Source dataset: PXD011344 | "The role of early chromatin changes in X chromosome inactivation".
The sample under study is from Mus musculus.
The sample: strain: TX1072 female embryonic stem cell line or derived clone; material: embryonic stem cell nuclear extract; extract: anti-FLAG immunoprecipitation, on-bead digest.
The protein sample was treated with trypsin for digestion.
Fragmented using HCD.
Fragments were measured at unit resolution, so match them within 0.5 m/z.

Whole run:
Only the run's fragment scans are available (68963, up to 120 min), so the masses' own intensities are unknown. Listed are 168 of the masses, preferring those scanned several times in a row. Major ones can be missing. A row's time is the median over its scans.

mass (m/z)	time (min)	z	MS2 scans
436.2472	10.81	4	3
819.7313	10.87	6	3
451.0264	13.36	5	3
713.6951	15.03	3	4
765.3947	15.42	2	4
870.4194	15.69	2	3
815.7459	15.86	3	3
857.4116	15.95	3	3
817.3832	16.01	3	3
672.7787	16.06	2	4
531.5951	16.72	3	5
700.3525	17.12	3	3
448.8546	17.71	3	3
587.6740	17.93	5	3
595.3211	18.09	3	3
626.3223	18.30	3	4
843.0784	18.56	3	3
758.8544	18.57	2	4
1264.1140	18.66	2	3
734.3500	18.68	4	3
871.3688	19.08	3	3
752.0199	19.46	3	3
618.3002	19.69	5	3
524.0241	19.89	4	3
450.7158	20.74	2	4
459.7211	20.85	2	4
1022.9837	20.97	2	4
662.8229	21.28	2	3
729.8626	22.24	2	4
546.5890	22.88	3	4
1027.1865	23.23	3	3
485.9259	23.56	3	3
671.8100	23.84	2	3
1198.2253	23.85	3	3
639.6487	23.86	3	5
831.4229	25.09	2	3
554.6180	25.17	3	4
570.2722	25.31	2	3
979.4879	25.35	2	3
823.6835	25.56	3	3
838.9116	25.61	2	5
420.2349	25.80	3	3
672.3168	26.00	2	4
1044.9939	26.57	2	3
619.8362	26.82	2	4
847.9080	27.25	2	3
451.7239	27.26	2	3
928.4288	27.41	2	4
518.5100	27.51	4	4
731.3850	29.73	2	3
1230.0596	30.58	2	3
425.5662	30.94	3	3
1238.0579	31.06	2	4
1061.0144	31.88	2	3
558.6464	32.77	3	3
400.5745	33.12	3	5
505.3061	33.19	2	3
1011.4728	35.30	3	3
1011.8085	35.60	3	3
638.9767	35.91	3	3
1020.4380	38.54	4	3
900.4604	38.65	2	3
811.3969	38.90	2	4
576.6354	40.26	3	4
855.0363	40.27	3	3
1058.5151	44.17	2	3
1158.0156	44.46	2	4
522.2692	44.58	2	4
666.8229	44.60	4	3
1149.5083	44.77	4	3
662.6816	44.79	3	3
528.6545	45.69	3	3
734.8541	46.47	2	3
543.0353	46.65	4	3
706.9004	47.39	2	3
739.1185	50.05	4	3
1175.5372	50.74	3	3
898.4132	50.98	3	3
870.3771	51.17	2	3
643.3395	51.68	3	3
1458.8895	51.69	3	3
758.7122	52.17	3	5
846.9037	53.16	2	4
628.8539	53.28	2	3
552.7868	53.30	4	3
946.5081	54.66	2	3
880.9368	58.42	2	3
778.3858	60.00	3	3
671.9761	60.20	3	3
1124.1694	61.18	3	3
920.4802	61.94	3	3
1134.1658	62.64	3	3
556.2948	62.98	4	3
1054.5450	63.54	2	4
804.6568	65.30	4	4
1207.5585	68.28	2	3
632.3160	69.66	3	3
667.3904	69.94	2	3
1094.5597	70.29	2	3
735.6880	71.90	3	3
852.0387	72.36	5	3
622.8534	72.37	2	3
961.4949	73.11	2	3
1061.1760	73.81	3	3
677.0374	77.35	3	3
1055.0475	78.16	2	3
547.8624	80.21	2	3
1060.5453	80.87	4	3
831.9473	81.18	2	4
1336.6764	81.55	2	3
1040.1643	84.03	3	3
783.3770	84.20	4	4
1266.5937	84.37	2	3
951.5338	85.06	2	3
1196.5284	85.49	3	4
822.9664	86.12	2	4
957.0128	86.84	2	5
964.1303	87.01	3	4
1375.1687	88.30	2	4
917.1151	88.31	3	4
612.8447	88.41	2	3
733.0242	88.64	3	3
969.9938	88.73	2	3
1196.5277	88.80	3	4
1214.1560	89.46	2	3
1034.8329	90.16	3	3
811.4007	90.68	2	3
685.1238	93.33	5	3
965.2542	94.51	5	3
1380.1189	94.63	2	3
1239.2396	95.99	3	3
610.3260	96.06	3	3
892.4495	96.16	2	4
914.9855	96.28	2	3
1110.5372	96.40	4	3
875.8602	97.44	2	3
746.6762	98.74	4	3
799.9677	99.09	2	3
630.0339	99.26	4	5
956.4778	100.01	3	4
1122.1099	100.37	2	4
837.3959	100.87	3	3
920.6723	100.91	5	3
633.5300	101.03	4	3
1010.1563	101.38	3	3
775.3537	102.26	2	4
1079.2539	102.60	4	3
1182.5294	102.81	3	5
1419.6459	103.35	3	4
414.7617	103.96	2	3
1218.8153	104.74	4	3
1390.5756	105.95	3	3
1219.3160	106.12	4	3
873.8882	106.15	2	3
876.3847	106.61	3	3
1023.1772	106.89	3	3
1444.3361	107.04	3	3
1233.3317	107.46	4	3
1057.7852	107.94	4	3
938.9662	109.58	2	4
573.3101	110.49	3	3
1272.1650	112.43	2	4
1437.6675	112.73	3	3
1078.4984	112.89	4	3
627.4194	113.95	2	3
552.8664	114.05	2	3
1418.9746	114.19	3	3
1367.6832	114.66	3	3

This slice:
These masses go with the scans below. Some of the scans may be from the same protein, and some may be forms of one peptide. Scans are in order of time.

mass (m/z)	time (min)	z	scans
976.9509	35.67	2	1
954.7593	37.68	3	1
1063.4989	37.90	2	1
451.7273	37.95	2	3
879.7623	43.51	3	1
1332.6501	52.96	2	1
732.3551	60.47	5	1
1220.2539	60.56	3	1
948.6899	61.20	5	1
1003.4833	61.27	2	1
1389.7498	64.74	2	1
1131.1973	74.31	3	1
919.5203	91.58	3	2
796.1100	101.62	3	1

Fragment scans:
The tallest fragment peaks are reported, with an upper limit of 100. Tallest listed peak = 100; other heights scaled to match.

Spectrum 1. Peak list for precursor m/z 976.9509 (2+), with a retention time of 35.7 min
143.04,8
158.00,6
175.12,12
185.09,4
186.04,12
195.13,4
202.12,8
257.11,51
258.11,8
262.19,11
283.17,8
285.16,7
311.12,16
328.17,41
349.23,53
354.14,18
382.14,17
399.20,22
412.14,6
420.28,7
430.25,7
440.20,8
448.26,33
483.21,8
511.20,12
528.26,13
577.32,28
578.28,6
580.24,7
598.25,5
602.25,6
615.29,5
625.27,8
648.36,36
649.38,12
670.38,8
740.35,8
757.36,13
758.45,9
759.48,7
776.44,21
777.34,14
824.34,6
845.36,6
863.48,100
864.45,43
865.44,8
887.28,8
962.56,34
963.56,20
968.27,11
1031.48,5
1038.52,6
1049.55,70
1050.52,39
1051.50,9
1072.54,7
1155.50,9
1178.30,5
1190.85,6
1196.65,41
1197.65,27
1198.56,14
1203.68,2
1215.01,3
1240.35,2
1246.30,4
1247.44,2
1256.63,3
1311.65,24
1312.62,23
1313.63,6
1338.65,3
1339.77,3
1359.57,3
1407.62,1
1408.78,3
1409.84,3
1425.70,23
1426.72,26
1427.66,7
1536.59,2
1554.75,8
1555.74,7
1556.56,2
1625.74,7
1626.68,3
Potential peptides:
1. AANAAENDFSVSQAEVSSR [99%]
Protein: ATP-binding cassette sub-family F member 1 (Abcf1, Q6P542)
Ion assignments: 143.04 (b2); 175.12 (y1); 257.11 (b3); 262.19 (y2); 311.12 (b4-NH3); 328.17 (b4); 349.23 (y3); 382.14 (b5-NH3); 399.20 (b5); 430.25 (y4-H2O); 448.26 (y4); 511.20 (b6-NH3); 528.26 (b6); 577.32 (y5); 578.28 (y5 M+1); 625.27 (b7-NH3); 648.36 (y6); 649.38 (y6 M+1); 740.35 (b8-NH3); 757.36 (b8); 776.44 (y7); 845.36 (y8-H2O); 863.48 (y8); 864.45 (y8 M+1); 962.56 (y9); 963.56 (y9 M+1); 968.27 (precursor-H2O++); 1031.48 (y10-H2O); 1049.55 (y10); 1050.52 (y10 M+1); 1072.54 (b11-H2O); 1196.65 (y11); 1197.65 (y11 M+1); 1311.65 (y12); 1312.62 (y12 M+1); 1359.57 (b14-NH3); 1407.62 (y13-H2O); 1425.70 (y13); 1536.59 (y14-H2O); 1554.75 (y14); 1555.74 (y14 M+1); 1625.74 (y15); 1626.68 (y15 M+1)

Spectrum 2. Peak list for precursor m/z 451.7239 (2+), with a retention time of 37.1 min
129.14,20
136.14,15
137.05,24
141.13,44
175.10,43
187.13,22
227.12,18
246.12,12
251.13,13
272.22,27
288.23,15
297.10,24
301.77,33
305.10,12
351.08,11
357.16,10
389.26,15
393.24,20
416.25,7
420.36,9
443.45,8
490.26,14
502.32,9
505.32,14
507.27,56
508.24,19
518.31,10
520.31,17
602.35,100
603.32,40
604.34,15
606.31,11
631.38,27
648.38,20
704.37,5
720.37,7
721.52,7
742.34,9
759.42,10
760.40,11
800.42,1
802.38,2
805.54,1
Potential peptides: no peptide assigned

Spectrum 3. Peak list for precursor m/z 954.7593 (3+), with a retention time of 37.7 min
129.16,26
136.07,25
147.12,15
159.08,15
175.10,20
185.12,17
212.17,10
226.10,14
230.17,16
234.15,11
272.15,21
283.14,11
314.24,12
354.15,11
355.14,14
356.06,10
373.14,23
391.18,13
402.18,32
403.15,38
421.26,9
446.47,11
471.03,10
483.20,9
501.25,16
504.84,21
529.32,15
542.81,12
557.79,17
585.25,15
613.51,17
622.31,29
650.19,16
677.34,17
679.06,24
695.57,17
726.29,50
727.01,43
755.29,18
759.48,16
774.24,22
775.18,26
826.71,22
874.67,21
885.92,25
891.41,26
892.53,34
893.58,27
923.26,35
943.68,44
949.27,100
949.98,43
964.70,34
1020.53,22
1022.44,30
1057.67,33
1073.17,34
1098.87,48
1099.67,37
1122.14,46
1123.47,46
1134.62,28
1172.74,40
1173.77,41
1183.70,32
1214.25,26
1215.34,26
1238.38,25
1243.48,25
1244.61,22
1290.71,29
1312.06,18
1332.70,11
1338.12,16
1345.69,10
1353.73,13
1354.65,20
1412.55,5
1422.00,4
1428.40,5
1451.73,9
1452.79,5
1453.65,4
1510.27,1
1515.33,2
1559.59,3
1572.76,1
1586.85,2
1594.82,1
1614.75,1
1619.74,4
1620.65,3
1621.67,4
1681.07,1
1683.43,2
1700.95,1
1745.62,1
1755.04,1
Potential peptides:
1. STTTQTEADESFLPQGAQSKEGS(ph)PASK [95%]
Protein: Protein FAM83D (Fam83d, Q9D7I8)
Ion assignments: 129.16 (y1-H2O); 147.12 (y1); 234.15 (y2); 272.15 (b3-H2O); 373.14 (b4-H2O); 391.18 (b4); 402.18 (y4); 501.25 (b5-H2O); 585.25 (y11++); 726.29 (y14++); 755.29 (y7); 892.53 (y25+++); 964.70 (y18++); 1022.44 (y19++); 1057.67 (y20++); 1073.17 (y21-H3PO4++); 1122.14 (y21++); 1123.47 (y22-H3PO4++ or a11); 1172.74 (y22++); 1238.38 (y24-H3PO4++); 1353.73 (y14-H3PO4); 1354.65 (y13); 1451.73 (y14); 1452.79 (y14 M+1); 1619.74 (b15-NH3); 1620.65 (b15-NH3 M+1); 1700.95 (y17-H3PO4)

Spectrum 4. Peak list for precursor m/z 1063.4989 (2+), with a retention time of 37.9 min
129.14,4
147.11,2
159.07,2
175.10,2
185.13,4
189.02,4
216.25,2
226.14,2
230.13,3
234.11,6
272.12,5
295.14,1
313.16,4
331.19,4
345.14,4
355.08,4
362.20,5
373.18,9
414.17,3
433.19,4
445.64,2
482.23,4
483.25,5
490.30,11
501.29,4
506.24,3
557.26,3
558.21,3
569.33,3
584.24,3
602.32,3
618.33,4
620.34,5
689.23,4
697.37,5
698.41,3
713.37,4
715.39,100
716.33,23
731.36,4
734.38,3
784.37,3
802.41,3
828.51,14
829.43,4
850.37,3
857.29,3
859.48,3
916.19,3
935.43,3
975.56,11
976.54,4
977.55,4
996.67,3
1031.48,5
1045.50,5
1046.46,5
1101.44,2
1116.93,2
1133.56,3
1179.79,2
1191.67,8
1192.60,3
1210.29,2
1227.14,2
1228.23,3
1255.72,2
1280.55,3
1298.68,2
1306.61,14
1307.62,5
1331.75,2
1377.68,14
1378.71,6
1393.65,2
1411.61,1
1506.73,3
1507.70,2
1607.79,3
Relative to scan 3, this peptide measures about 736.27 Da lighter. The peaks in common include scan 3's y1 and y2. Shifted by that mass: scan 3's y13 to 618.33 (y6 here), y14 to 715.39 (y7 here).
Potential peptides:
1. STTTQTEADESFLPQGAQSK [99%]
Protein: Protein FAM83D (Fam83d, Q9D7I8)
Ion assignments: 129.14 (y1-H2O); 147.11 (y1); 189.02 (b2); 216.25 (y2-H2O); 234.11 (y2); 272.12 (b3-H2O); 345.14 (y3-NH3); 362.20 (y3); 373.18 (b4-H2O); 433.19 (y4); 490.30 (y5); 501.29 (b5-H2O); 602.32 (b6-H2O); 618.33 (y6); 620.34 (b6); 697.37 (y7-H2O); 715.39 (y7); 716.33 (y7 M+1); 731.36 (b7-H2O); 802.41 (b8-H2O); 828.51 (y8); 829.43 (y8 M+1); 935.43 (b9); 975.56 (y9); 976.54 (y9 M+1); 1045.50 (y10-NH3); 1133.56 (b11-H2O); 1191.67 (y11); 1192.60 (y11 M+1); 1280.55 (b12-H2O); 1298.68 (b12); 1306.61 (y12); 1307.62 (y12 M+1); 1377.68 (y13); 1378.71 (y13 M+1); 1393.65 (b13-H2O); 1411.61 (b13); 1506.73 (y14); 1507.70 (y14 M+1); 1607.79 (y15)

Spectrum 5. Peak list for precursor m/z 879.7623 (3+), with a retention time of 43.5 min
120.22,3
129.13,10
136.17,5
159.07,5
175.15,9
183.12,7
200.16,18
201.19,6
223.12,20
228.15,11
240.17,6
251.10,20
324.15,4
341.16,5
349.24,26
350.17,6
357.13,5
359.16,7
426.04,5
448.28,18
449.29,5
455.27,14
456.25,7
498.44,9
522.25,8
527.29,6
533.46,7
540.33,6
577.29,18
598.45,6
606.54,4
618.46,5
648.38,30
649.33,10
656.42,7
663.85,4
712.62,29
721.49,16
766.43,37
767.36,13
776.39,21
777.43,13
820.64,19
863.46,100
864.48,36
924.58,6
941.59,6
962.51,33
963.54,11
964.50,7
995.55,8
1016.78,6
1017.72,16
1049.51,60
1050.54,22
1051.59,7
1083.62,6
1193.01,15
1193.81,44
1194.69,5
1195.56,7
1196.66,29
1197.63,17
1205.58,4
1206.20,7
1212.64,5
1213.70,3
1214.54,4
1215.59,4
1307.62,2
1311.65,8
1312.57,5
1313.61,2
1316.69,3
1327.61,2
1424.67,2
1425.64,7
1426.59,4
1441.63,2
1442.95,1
Compared with scan 1, the neutral mass is about 684.38 Da heavier. The peaks in common include that scan's y6, y7, y8, y9, y10, y11, y12 and y13. Moved by the same mass: scan 1's b5 to 1083.62 (b11 here), b6 to 1212.64 (b12 here), b8 to 1441.63 (b14 here).
Potential peptides:
1. QVESLKAANAAENDFSVSQAEVSSR [99%]
Protein: ATP-binding cassette sub-family F member 1 (Abcf1, Q6P542)
Ion assignments: 120.22 (imm. F); 175.15 (y1); 200.16 (a2); 228.15 (b2); 349.24 (y3); 350.17 (y3 M+1); 357.13 (b3); 448.28 (y4); 449.29 (y4 M+1); 540.33 (b5-NH3); 577.29 (y5); 648.38 (y6); 649.33 (y6 M+1); 656.42 (y12++); 663.85 (b13++); 721.49 (b14++); 776.39 (y7); 777.43 (y7 M+1); 863.46 (y8); 864.48 (y8 M+1); 924.58 (b9-NH3); 962.51 (y9); 963.54 (y9 M+1); 995.55 (b19++ or b10-NH3); 1049.51 (y10); 1050.54 (y10 M+1); 1083.62 (b11); 1196.66 (y11); 1197.63 (y11 M+1); 1205.58 (y23++); 1212.64 (b12); 1213.70 (b12 M+1); 1311.65 (y12); 1312.57 (y12 M+1); 1424.67 (b14-NH3); 1425.64 (y13); 1426.59 (y13 M+1); 1441.63 (b14)

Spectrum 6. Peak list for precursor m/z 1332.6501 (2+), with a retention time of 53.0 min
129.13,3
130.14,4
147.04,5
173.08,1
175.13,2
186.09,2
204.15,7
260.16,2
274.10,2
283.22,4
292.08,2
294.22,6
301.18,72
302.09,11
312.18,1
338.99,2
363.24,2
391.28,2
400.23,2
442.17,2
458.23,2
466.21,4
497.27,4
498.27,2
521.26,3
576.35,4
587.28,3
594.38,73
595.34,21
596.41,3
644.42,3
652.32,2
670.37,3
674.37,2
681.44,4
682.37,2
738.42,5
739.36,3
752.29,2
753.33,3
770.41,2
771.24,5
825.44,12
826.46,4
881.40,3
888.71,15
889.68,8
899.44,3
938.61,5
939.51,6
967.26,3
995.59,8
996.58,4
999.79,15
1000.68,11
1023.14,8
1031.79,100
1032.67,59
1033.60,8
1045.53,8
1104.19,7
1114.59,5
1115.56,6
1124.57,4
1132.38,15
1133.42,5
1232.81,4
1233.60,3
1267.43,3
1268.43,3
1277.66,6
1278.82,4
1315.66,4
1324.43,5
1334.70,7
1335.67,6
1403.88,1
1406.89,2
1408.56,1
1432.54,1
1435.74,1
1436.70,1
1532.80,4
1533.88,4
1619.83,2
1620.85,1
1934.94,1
Potential peptides:
1. SLSNGPMTQESPTGPANGLSGSPPVPGK [99%]
Protein: Taperin (Tprn, A2AI08)
Ion assignments: 129.13 (y1-H2O); 130.14 (y1-NH3); 147.04 (y1); 173.08 (a2); 186.09 (y2-H2O); 204.15 (y2); 260.16 (a3); 283.22 (y3-H2O); 301.18 (y3); 400.23 (y4); 442.17 (b5-NH3); 497.27 (y5); 498.27 (y5 M+1); 576.35 (y6-H2O); 594.38 (y6); 595.34 (y6 M+1); 670.37 (b7-NH3); 681.44 (y7); 682.37 (y7 M+1); 738.42 (y8); 770.41 (b8-H2O); 771.24 (b8-NH3); 825.44 (y9); 826.46 (y9 M+1); 899.44 (b9-NH3); 938.61 (y10); 995.59 (y11); 996.58 (y11 M+1); 1045.53 (b10); 1114.59 (b11-H2O); 1115.56 (b11-NH3); 1132.38 (b11 or y24++); 1232.81 (y26++); 1277.66 (y14); 1278.82 (y14 M+1); 1334.70 (y15); 1335.67 (y15 M+1); 1435.74 (y16); 1436.70 (y16 M+1); 1532.80 (y17); 1533.88 (y17 M+1); 1619.83 (y18); 1620.85 (y18 M+1)

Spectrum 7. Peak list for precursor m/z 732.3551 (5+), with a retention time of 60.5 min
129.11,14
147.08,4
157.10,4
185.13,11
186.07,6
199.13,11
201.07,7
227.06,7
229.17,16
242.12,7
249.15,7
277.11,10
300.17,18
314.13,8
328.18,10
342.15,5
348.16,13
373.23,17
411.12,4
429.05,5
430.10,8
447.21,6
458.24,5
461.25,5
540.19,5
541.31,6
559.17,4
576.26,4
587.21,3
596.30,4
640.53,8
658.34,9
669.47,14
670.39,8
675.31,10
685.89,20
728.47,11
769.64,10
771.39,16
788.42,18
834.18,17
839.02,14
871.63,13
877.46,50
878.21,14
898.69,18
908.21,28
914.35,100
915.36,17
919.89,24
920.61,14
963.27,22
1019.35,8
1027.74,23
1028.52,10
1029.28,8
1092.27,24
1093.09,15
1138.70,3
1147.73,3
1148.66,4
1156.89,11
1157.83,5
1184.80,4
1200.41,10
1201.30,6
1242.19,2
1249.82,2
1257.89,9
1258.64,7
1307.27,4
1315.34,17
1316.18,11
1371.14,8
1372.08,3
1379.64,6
Potential peptides:
1. GGNVFEALIQDDSEEEEEEEENRVLKPAKPEK [99%]
Protein: ATP-binding cassette sub-family F member 1 (Abcf1, Q6P542)
Ion assignments: 129.11 (y1-H2O); 147.08 (y1); 201.07 (a3); 229.17 (b3); 300.17 (a4); 328.18 (b4); 373.23 (y3); 458.24 (b5-NH3); 587.21 (b6-NH3); 640.53 (y11++); 658.34 (b7-NH3); 669.47 (y6); 670.39 (y6 M+1); 675.31 (b7); 769.64 (y13++); 771.39 (b8-NH3 or y19+++); 788.42 (b8); 834.18 (y14++); 839.02 (y21+++); 877.46 (y22+++); 898.69 (y15++); 919.89 (y23+++); 963.27 (y16++); 1027.74 (y17++); 1092.27 (y18++); 1156.89 (y19++); 1200.41 (y20++); 1257.89 (y21++); 1315.34 (y22++)

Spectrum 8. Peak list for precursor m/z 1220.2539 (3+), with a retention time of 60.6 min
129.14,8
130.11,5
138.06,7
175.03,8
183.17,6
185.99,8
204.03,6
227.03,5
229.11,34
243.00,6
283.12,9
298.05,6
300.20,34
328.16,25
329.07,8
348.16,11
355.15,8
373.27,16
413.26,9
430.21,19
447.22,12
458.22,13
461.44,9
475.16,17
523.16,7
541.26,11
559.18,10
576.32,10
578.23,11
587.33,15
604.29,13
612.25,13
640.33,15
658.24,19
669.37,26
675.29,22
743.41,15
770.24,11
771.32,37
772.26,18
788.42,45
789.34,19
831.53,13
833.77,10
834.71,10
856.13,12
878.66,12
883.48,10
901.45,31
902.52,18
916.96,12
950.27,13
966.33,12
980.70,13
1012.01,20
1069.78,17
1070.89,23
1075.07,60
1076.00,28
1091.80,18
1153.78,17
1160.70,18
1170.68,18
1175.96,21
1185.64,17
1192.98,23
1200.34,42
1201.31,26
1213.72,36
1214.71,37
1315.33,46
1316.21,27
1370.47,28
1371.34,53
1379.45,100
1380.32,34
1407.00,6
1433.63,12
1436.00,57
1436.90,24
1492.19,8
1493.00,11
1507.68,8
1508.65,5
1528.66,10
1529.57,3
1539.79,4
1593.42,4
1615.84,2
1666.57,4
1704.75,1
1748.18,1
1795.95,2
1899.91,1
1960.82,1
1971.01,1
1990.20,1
Potential peptides:
1. GGNVFEALIQDDSEEEEEEEENRVLKPAKPEK at M+1 [90%]
Protein: ATP-binding cassette sub-family F member 1 (Abcf1, Q6P542)
Ion assignments: 129.14 (y1-H2O); 229.11 (b3); 300.20 (a4); 328.16 (b4); 355.15 (y3-H2O); 373.27 (y3); 447.22 (a5); 458.22 (b5-NH3); 475.16 (b5); 587.33 (b6-NH3); 604.29 (b6); 640.33 (y11++); 658.24 (b7-NH3); 669.37 (y6); 675.29 (b7); 771.32 (b8-NH3 or y19+++); 788.42 (b8); 789.34 (b8 M+1); 883.48 (b9-H2O); 901.45 (b9); 902.52 (b9 M+1); 1200.34 (y20++); 1213.72 (precursor-H2O+++); 1315.33 (y22++); 1379.45 (y23++); 1436.00 (y24++); 1492.19 (y25++); 1795.95 (y15)

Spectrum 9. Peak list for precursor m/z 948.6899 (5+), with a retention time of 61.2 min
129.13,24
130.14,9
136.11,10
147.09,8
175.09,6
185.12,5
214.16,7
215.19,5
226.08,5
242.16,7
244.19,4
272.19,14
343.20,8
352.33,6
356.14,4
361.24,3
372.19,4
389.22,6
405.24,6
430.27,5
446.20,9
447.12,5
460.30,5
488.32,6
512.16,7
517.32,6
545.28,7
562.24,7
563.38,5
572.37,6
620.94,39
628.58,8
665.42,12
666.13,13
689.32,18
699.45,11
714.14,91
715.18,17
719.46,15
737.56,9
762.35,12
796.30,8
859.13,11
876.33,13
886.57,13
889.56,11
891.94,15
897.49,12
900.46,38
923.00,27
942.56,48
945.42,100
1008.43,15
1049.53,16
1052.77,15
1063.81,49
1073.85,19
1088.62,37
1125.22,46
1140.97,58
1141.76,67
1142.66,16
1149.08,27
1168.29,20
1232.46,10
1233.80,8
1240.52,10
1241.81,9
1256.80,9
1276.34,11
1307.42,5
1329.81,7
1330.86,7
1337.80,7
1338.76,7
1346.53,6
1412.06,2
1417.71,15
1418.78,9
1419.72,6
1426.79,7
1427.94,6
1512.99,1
Potential peptides:
1. YAPRFNGFQQQD(-h2o)SQELLAFLLDGLHEDLNRVHEKPYVELK [10%]
2. YAPRFNGFQQQDS(-h2o)QELLAFLLDGLHEDLNRVHEKPYVELK [5%]
3. YAPRFNGFQQQDSQE(-h2o)LLAFLLDGLHEDLNRVHEKPYVELK [5%]
4. YAPRFNGFQQQDSQELLAFLLD(-h2o)GLHEDLNRVHEKPYVELK [5%]
Too few site-determining ions to place the modification firmly.
Protein: Ubiquitin carboxyl-terminal hydrolase 32 (Usp32, F8VPZ3), if the peptide is right
Ion assignments under the best match: 129.13 (y1-H2O); 136.11 (imm. Y); 147.09 (y1); 242.16 (y2-H2O); 372.19 (y3-NH3); 389.22 (y3); 460.30 (a4); 699.45 (y11++); 876.33 (y7); 945.42 (precursor-H2O^5); 1073.85 (y27+++); 1088.62 (y18++); 1241.81 (y10); 1337.80 (b11); 1338.76 (b11 M+1); 1417.71 (b12-NH3); 1418.78 (b12-NH3 M+1)

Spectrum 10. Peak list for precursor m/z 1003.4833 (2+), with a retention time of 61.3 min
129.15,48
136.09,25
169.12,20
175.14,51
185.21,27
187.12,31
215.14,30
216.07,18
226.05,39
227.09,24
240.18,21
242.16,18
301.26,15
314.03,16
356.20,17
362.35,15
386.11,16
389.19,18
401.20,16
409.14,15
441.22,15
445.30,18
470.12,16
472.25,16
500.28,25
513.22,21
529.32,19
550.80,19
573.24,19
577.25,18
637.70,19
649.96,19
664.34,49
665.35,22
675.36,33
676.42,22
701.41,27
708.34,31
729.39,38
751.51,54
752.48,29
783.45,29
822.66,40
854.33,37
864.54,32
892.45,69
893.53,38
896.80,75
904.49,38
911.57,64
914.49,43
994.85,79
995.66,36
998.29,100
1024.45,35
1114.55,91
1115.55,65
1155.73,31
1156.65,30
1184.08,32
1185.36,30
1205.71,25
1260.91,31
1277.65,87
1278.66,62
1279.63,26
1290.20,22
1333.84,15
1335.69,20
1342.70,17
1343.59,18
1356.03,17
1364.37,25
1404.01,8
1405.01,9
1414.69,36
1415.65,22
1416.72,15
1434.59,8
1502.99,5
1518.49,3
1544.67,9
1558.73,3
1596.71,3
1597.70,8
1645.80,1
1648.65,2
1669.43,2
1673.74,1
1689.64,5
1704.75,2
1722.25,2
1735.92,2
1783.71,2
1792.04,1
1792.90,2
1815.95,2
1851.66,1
Potential peptides:
1. TLFTEHYLSYSPGSFTR [99%]
Protein: Protein FAM83D (Fam83d, Q9D7I8)
Ion assignments: 136.09 (imm. Y); 175.14 (y1); 187.12 (a2); 215.14 (b2); 362.35 (b3); 445.30 (b4-H2O); 664.34 (y6); 665.35 (y6 M+1); 701.41 (a6); 708.34 (y12++); 729.39 (b6); 751.51 (y7); 752.48 (y7 M+1); 892.45 (b7); 893.53 (b7 M+1); 896.80 (y15++); 914.49 (y8); 994.85 (precursor-H2O++); 1114.55 (y10); 1115.55 (y10 M+1); 1277.65 (y11); 1278.66 (y11 M+1); 1342.70 (b11); 1414.69 (y12); 1415.65 (y12 M+1)

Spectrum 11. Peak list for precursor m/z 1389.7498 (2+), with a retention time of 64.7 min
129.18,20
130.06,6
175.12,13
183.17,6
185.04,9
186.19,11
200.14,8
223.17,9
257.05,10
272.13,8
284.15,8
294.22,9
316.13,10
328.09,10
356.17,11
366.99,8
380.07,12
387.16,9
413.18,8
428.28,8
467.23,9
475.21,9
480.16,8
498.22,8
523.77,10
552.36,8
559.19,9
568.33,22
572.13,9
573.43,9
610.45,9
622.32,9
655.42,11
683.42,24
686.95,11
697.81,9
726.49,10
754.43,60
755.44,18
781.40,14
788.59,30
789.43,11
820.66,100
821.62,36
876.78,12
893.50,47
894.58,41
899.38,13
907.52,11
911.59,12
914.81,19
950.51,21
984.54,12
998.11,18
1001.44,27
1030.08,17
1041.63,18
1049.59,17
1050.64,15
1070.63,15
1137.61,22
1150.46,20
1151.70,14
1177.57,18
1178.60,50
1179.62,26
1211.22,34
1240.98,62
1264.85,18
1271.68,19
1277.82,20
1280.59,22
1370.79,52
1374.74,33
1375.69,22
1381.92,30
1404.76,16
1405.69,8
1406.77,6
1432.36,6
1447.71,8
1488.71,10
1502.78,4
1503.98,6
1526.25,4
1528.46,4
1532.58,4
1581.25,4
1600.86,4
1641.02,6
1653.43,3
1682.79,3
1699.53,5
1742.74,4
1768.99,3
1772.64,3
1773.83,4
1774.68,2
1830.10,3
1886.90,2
Potential peptides:
1. KAVQGGAAAPVVGAVQPVPGMPPMPQAPR [99%]
Protein: U1 small nuclear ribonucleoprotein A (Snrpa, Q62189)
Ion assignments: 175.12 (y1); 183.17 (b2-NH3); 200.14 (b2); 272.13 (y2); 467.23 (b5-NH3); 568.33 (y5); 655.42 (a8); 683.42 (b8); 726.49 (a9); 754.43 (b9); 755.44 (b9 M+1); 893.50 (y8); 950.51 (b11); 1049.59 (b12); 1177.57 (b14); 1178.60 (y11); 1179.62 (y11 M+1); 1240.98 (y26++); 1277.82 (y12); 1374.74 (y13); 1375.69 (y13 M+1); 1404.76 (b16); 1405.69 (b16 M+1); 1502.78 (y14); 1600.86 (b18)

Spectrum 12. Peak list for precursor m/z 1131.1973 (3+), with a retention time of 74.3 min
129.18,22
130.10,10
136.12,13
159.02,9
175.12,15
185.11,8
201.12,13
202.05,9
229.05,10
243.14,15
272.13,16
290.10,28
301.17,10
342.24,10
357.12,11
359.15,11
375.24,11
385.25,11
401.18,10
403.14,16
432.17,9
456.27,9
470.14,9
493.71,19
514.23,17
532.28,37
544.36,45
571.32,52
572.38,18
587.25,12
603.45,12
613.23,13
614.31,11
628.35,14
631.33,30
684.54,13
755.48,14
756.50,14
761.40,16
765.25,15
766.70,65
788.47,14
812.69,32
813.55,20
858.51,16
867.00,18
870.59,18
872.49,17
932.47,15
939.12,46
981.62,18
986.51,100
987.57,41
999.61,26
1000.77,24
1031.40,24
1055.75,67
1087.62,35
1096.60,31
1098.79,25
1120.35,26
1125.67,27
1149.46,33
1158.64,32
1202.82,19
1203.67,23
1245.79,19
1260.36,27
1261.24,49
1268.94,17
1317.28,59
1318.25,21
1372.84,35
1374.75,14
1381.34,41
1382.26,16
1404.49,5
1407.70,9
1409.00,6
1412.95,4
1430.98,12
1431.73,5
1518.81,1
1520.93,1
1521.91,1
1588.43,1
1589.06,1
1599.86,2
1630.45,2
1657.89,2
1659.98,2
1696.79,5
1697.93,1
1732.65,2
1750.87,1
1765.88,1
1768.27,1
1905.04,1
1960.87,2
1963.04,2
Potential peptides:
1. SSDLEVQLDANMKPMPFNSEATPTEDGAQLR [98%]
Protein: FAST kinase domain-containing protein 5, mitochondrial (Fastkd5, Q7TMV3)
Ion assignments: 175.12 (y1 or b2); 272.13 (b3-H2O); 290.10 (b3); 375.24 (a4); 385.25 (b4-H2O); 403.14 (b4); 493.71 (y9++); 514.23 (b5-H2O); 532.28 (b5); 544.36 (y5); 631.33 (b6); 765.25 (b14++); 788.47 (y7); 867.00 (y16++); 872.49 (b8); 932.47 (y17++); 986.51 (y9); 1087.62 (y10); 1158.64 (y11); 1317.28 (y24++); 1374.75 (y13); 1381.34 (y25++); 1430.98 (y26++); 1431.73 (b13); 1960.87 (y18)

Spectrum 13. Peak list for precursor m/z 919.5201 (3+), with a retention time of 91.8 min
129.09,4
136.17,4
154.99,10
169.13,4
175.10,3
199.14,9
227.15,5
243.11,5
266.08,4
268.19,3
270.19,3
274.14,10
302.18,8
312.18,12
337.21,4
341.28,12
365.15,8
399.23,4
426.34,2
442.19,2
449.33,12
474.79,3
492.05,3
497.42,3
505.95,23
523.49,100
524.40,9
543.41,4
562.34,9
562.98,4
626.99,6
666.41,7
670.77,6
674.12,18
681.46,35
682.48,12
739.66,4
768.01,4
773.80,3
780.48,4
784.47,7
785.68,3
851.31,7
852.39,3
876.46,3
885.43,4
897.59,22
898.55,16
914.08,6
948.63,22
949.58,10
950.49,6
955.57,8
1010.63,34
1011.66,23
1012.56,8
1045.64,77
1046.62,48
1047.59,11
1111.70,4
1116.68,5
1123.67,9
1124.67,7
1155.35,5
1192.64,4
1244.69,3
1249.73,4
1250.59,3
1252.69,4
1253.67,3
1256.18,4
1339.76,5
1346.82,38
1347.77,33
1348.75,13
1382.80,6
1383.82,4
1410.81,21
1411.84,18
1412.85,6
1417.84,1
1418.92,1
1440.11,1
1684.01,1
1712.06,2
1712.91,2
Potential peptides:
1. TIRADNILIIESAPGFPPAVPPAAGIR [99%]
Protein: Taperin (Tprn, A2AI08)
Ion assignments: 175.10 (y1); 341.28 (y7++); 399.23 (y4-NH3); 426.34 (y9++); 442.19 (b4); 449.33 (b8++); 474.79 (y10++); 505.95 (b9++); 523.49 (y11++); 562.34 (b10++); 626.99 (b11++); 674.12 (y14++); 681.46 (y7); 682.48 (y7 M+1); 780.48 (y8); 784.47 (b7); 897.59 (b8); 898.55 (b8 M+1); 948.63 (y10); 949.58 (y10 M+1); 1010.63 (b9); 1011.66 (b9 M+1); 1045.64 (y11); 1046.62 (y11 M+1); 1123.67 (b10); 1124.67 (b10 M+1); 1192.64 (y12); 1249.73 (y13); 1250.59 (y13 M+1); 1252.69 (b11); 1253.67 (b11 M+1); 1339.76 (b12); 1346.82 (y14); 1347.77 (y14 M+1); 1410.81 (b13); 1411.84 (b13 M+1); 1417.84 (y15); 1712.06 (b16); 1712.91 (b16 M+1)

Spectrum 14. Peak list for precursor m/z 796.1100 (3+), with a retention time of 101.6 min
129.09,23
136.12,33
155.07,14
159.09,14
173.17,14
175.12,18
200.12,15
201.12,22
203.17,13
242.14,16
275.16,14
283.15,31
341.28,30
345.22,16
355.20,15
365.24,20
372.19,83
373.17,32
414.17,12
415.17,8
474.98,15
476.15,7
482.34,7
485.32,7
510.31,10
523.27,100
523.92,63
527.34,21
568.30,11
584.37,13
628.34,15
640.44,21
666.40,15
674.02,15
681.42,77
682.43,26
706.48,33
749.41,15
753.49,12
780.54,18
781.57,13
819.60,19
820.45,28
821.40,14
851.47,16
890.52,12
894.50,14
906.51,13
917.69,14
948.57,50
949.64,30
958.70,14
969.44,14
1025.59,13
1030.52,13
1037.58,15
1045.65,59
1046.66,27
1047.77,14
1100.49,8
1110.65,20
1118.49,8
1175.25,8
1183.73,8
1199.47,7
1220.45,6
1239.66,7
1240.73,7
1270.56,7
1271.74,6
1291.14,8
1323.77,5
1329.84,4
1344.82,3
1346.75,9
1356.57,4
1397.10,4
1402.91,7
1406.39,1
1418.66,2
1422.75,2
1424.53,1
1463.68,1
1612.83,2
Relative to scan 13, this peptide measures about 370.23 Da lighter. The peaks in common include scan 13's y7++, y8, y10, y10++, y11, y11++, y14 and y14++. Moved by the same mass: that scan's b7 to 414.17 (b4 here), b8 to 527.34 (b5 here), b9 to 640.44 (b6 here), b10 to 753.49 (b7 here), b12 to 969.44 (b9 here).
Potential peptides:
1. ADNILIIESAPGFPPAVPPAAGIR [99%]
Protein: Taperin (Tprn, A2AI08)
Ion assignments: 159.09 (a2); 173.17 (y3++); 175.12 (y1); 283.15 (b3-H2O); 341.28 (y7++); 345.22 (y3); 414.17 (b4); 474.98 (y10++); 485.32 (b9++); 510.31 (b5-NH3); 523.27 (y11++); 527.34 (b5); 584.37 (y6); 640.44 (b6); 674.02 (y14++); 681.42 (y7); 682.43 (y7 M+1); 753.49 (b7); 780.54 (y8); 851.47 (y9); 948.57 (y10); 949.64 (y10 M+1); 969.44 (b9); 1045.65 (y11); 1046.66 (y11 M+1); 1100.49 (y22++); 1323.77 (b13-H2O); 1329.84 (y14-NH3); 1346.75 (y14)

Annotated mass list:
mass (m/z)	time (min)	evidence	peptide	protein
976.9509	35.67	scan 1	AANAAENDFSVSQAEVSSR	Abcf1
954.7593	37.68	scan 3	STTTQTEADESFLPQGAQSKEGS(ph)PASK	Fam83d
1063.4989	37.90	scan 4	STTTQTEADESFLPQGAQSK	Fam83d
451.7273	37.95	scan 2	unknown	-
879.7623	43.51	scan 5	QVESLKAANAAENDFSVSQAEVSSR	Abcf1
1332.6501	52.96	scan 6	SLSNGPMTQESPTGPANGLSGSPPVPGK	Tprn
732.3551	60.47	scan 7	GGNVFEALIQDDSEEEEEEEENRVLKPAKPEK	Abcf1
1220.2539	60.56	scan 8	GGNVFEALIQDDSEEEEEEEENRVLKPAKPEK at M+1	Abcf1
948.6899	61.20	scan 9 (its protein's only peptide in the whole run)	YAPRFNGFQQQD(-h2o)SQELLAFLLDGLHEDLNRVHEKPYVELK (only a guess)	Usp32, if the peptide is right (rests on one peptide)
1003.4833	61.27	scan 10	TLFTEHYLSYSPGSFTR	Fam83d
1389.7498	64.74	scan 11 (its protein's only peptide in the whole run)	KAVQGGAAAPVVGAVQPVPGMPPMPQAPR	Snrpa (rests on one peptide)
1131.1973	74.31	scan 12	SSDLEVQLDANMKPMPFNSEATPTEDGAQLR	Fastkd5
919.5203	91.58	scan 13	TIRADNILIIESAPGFPPAVPPAAGIR	Tprn
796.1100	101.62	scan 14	ADNILIIESAPGFPPAVPPAAGIR	Tprn

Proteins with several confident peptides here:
- Scans 1, 5, 7 and 8: 3 peptides of ATP-binding cassette sub-family F member 1 (Abcf1, Q6P542). These scans cover residues 126-157 and 262-286 of its 837 residues.
- Scans 3, 4 and 10: 3 peptides of Protein FAM83D (Fam83d, Q9D7I8). These scans cover residues 436-462 and 551-567 of its 585 residues.
- Scans 6, 13 and 14: 3 peptides of Taperin (Tprn, A2AI08). These scans cover residues 93-119 and 253-280 of its 749 residues.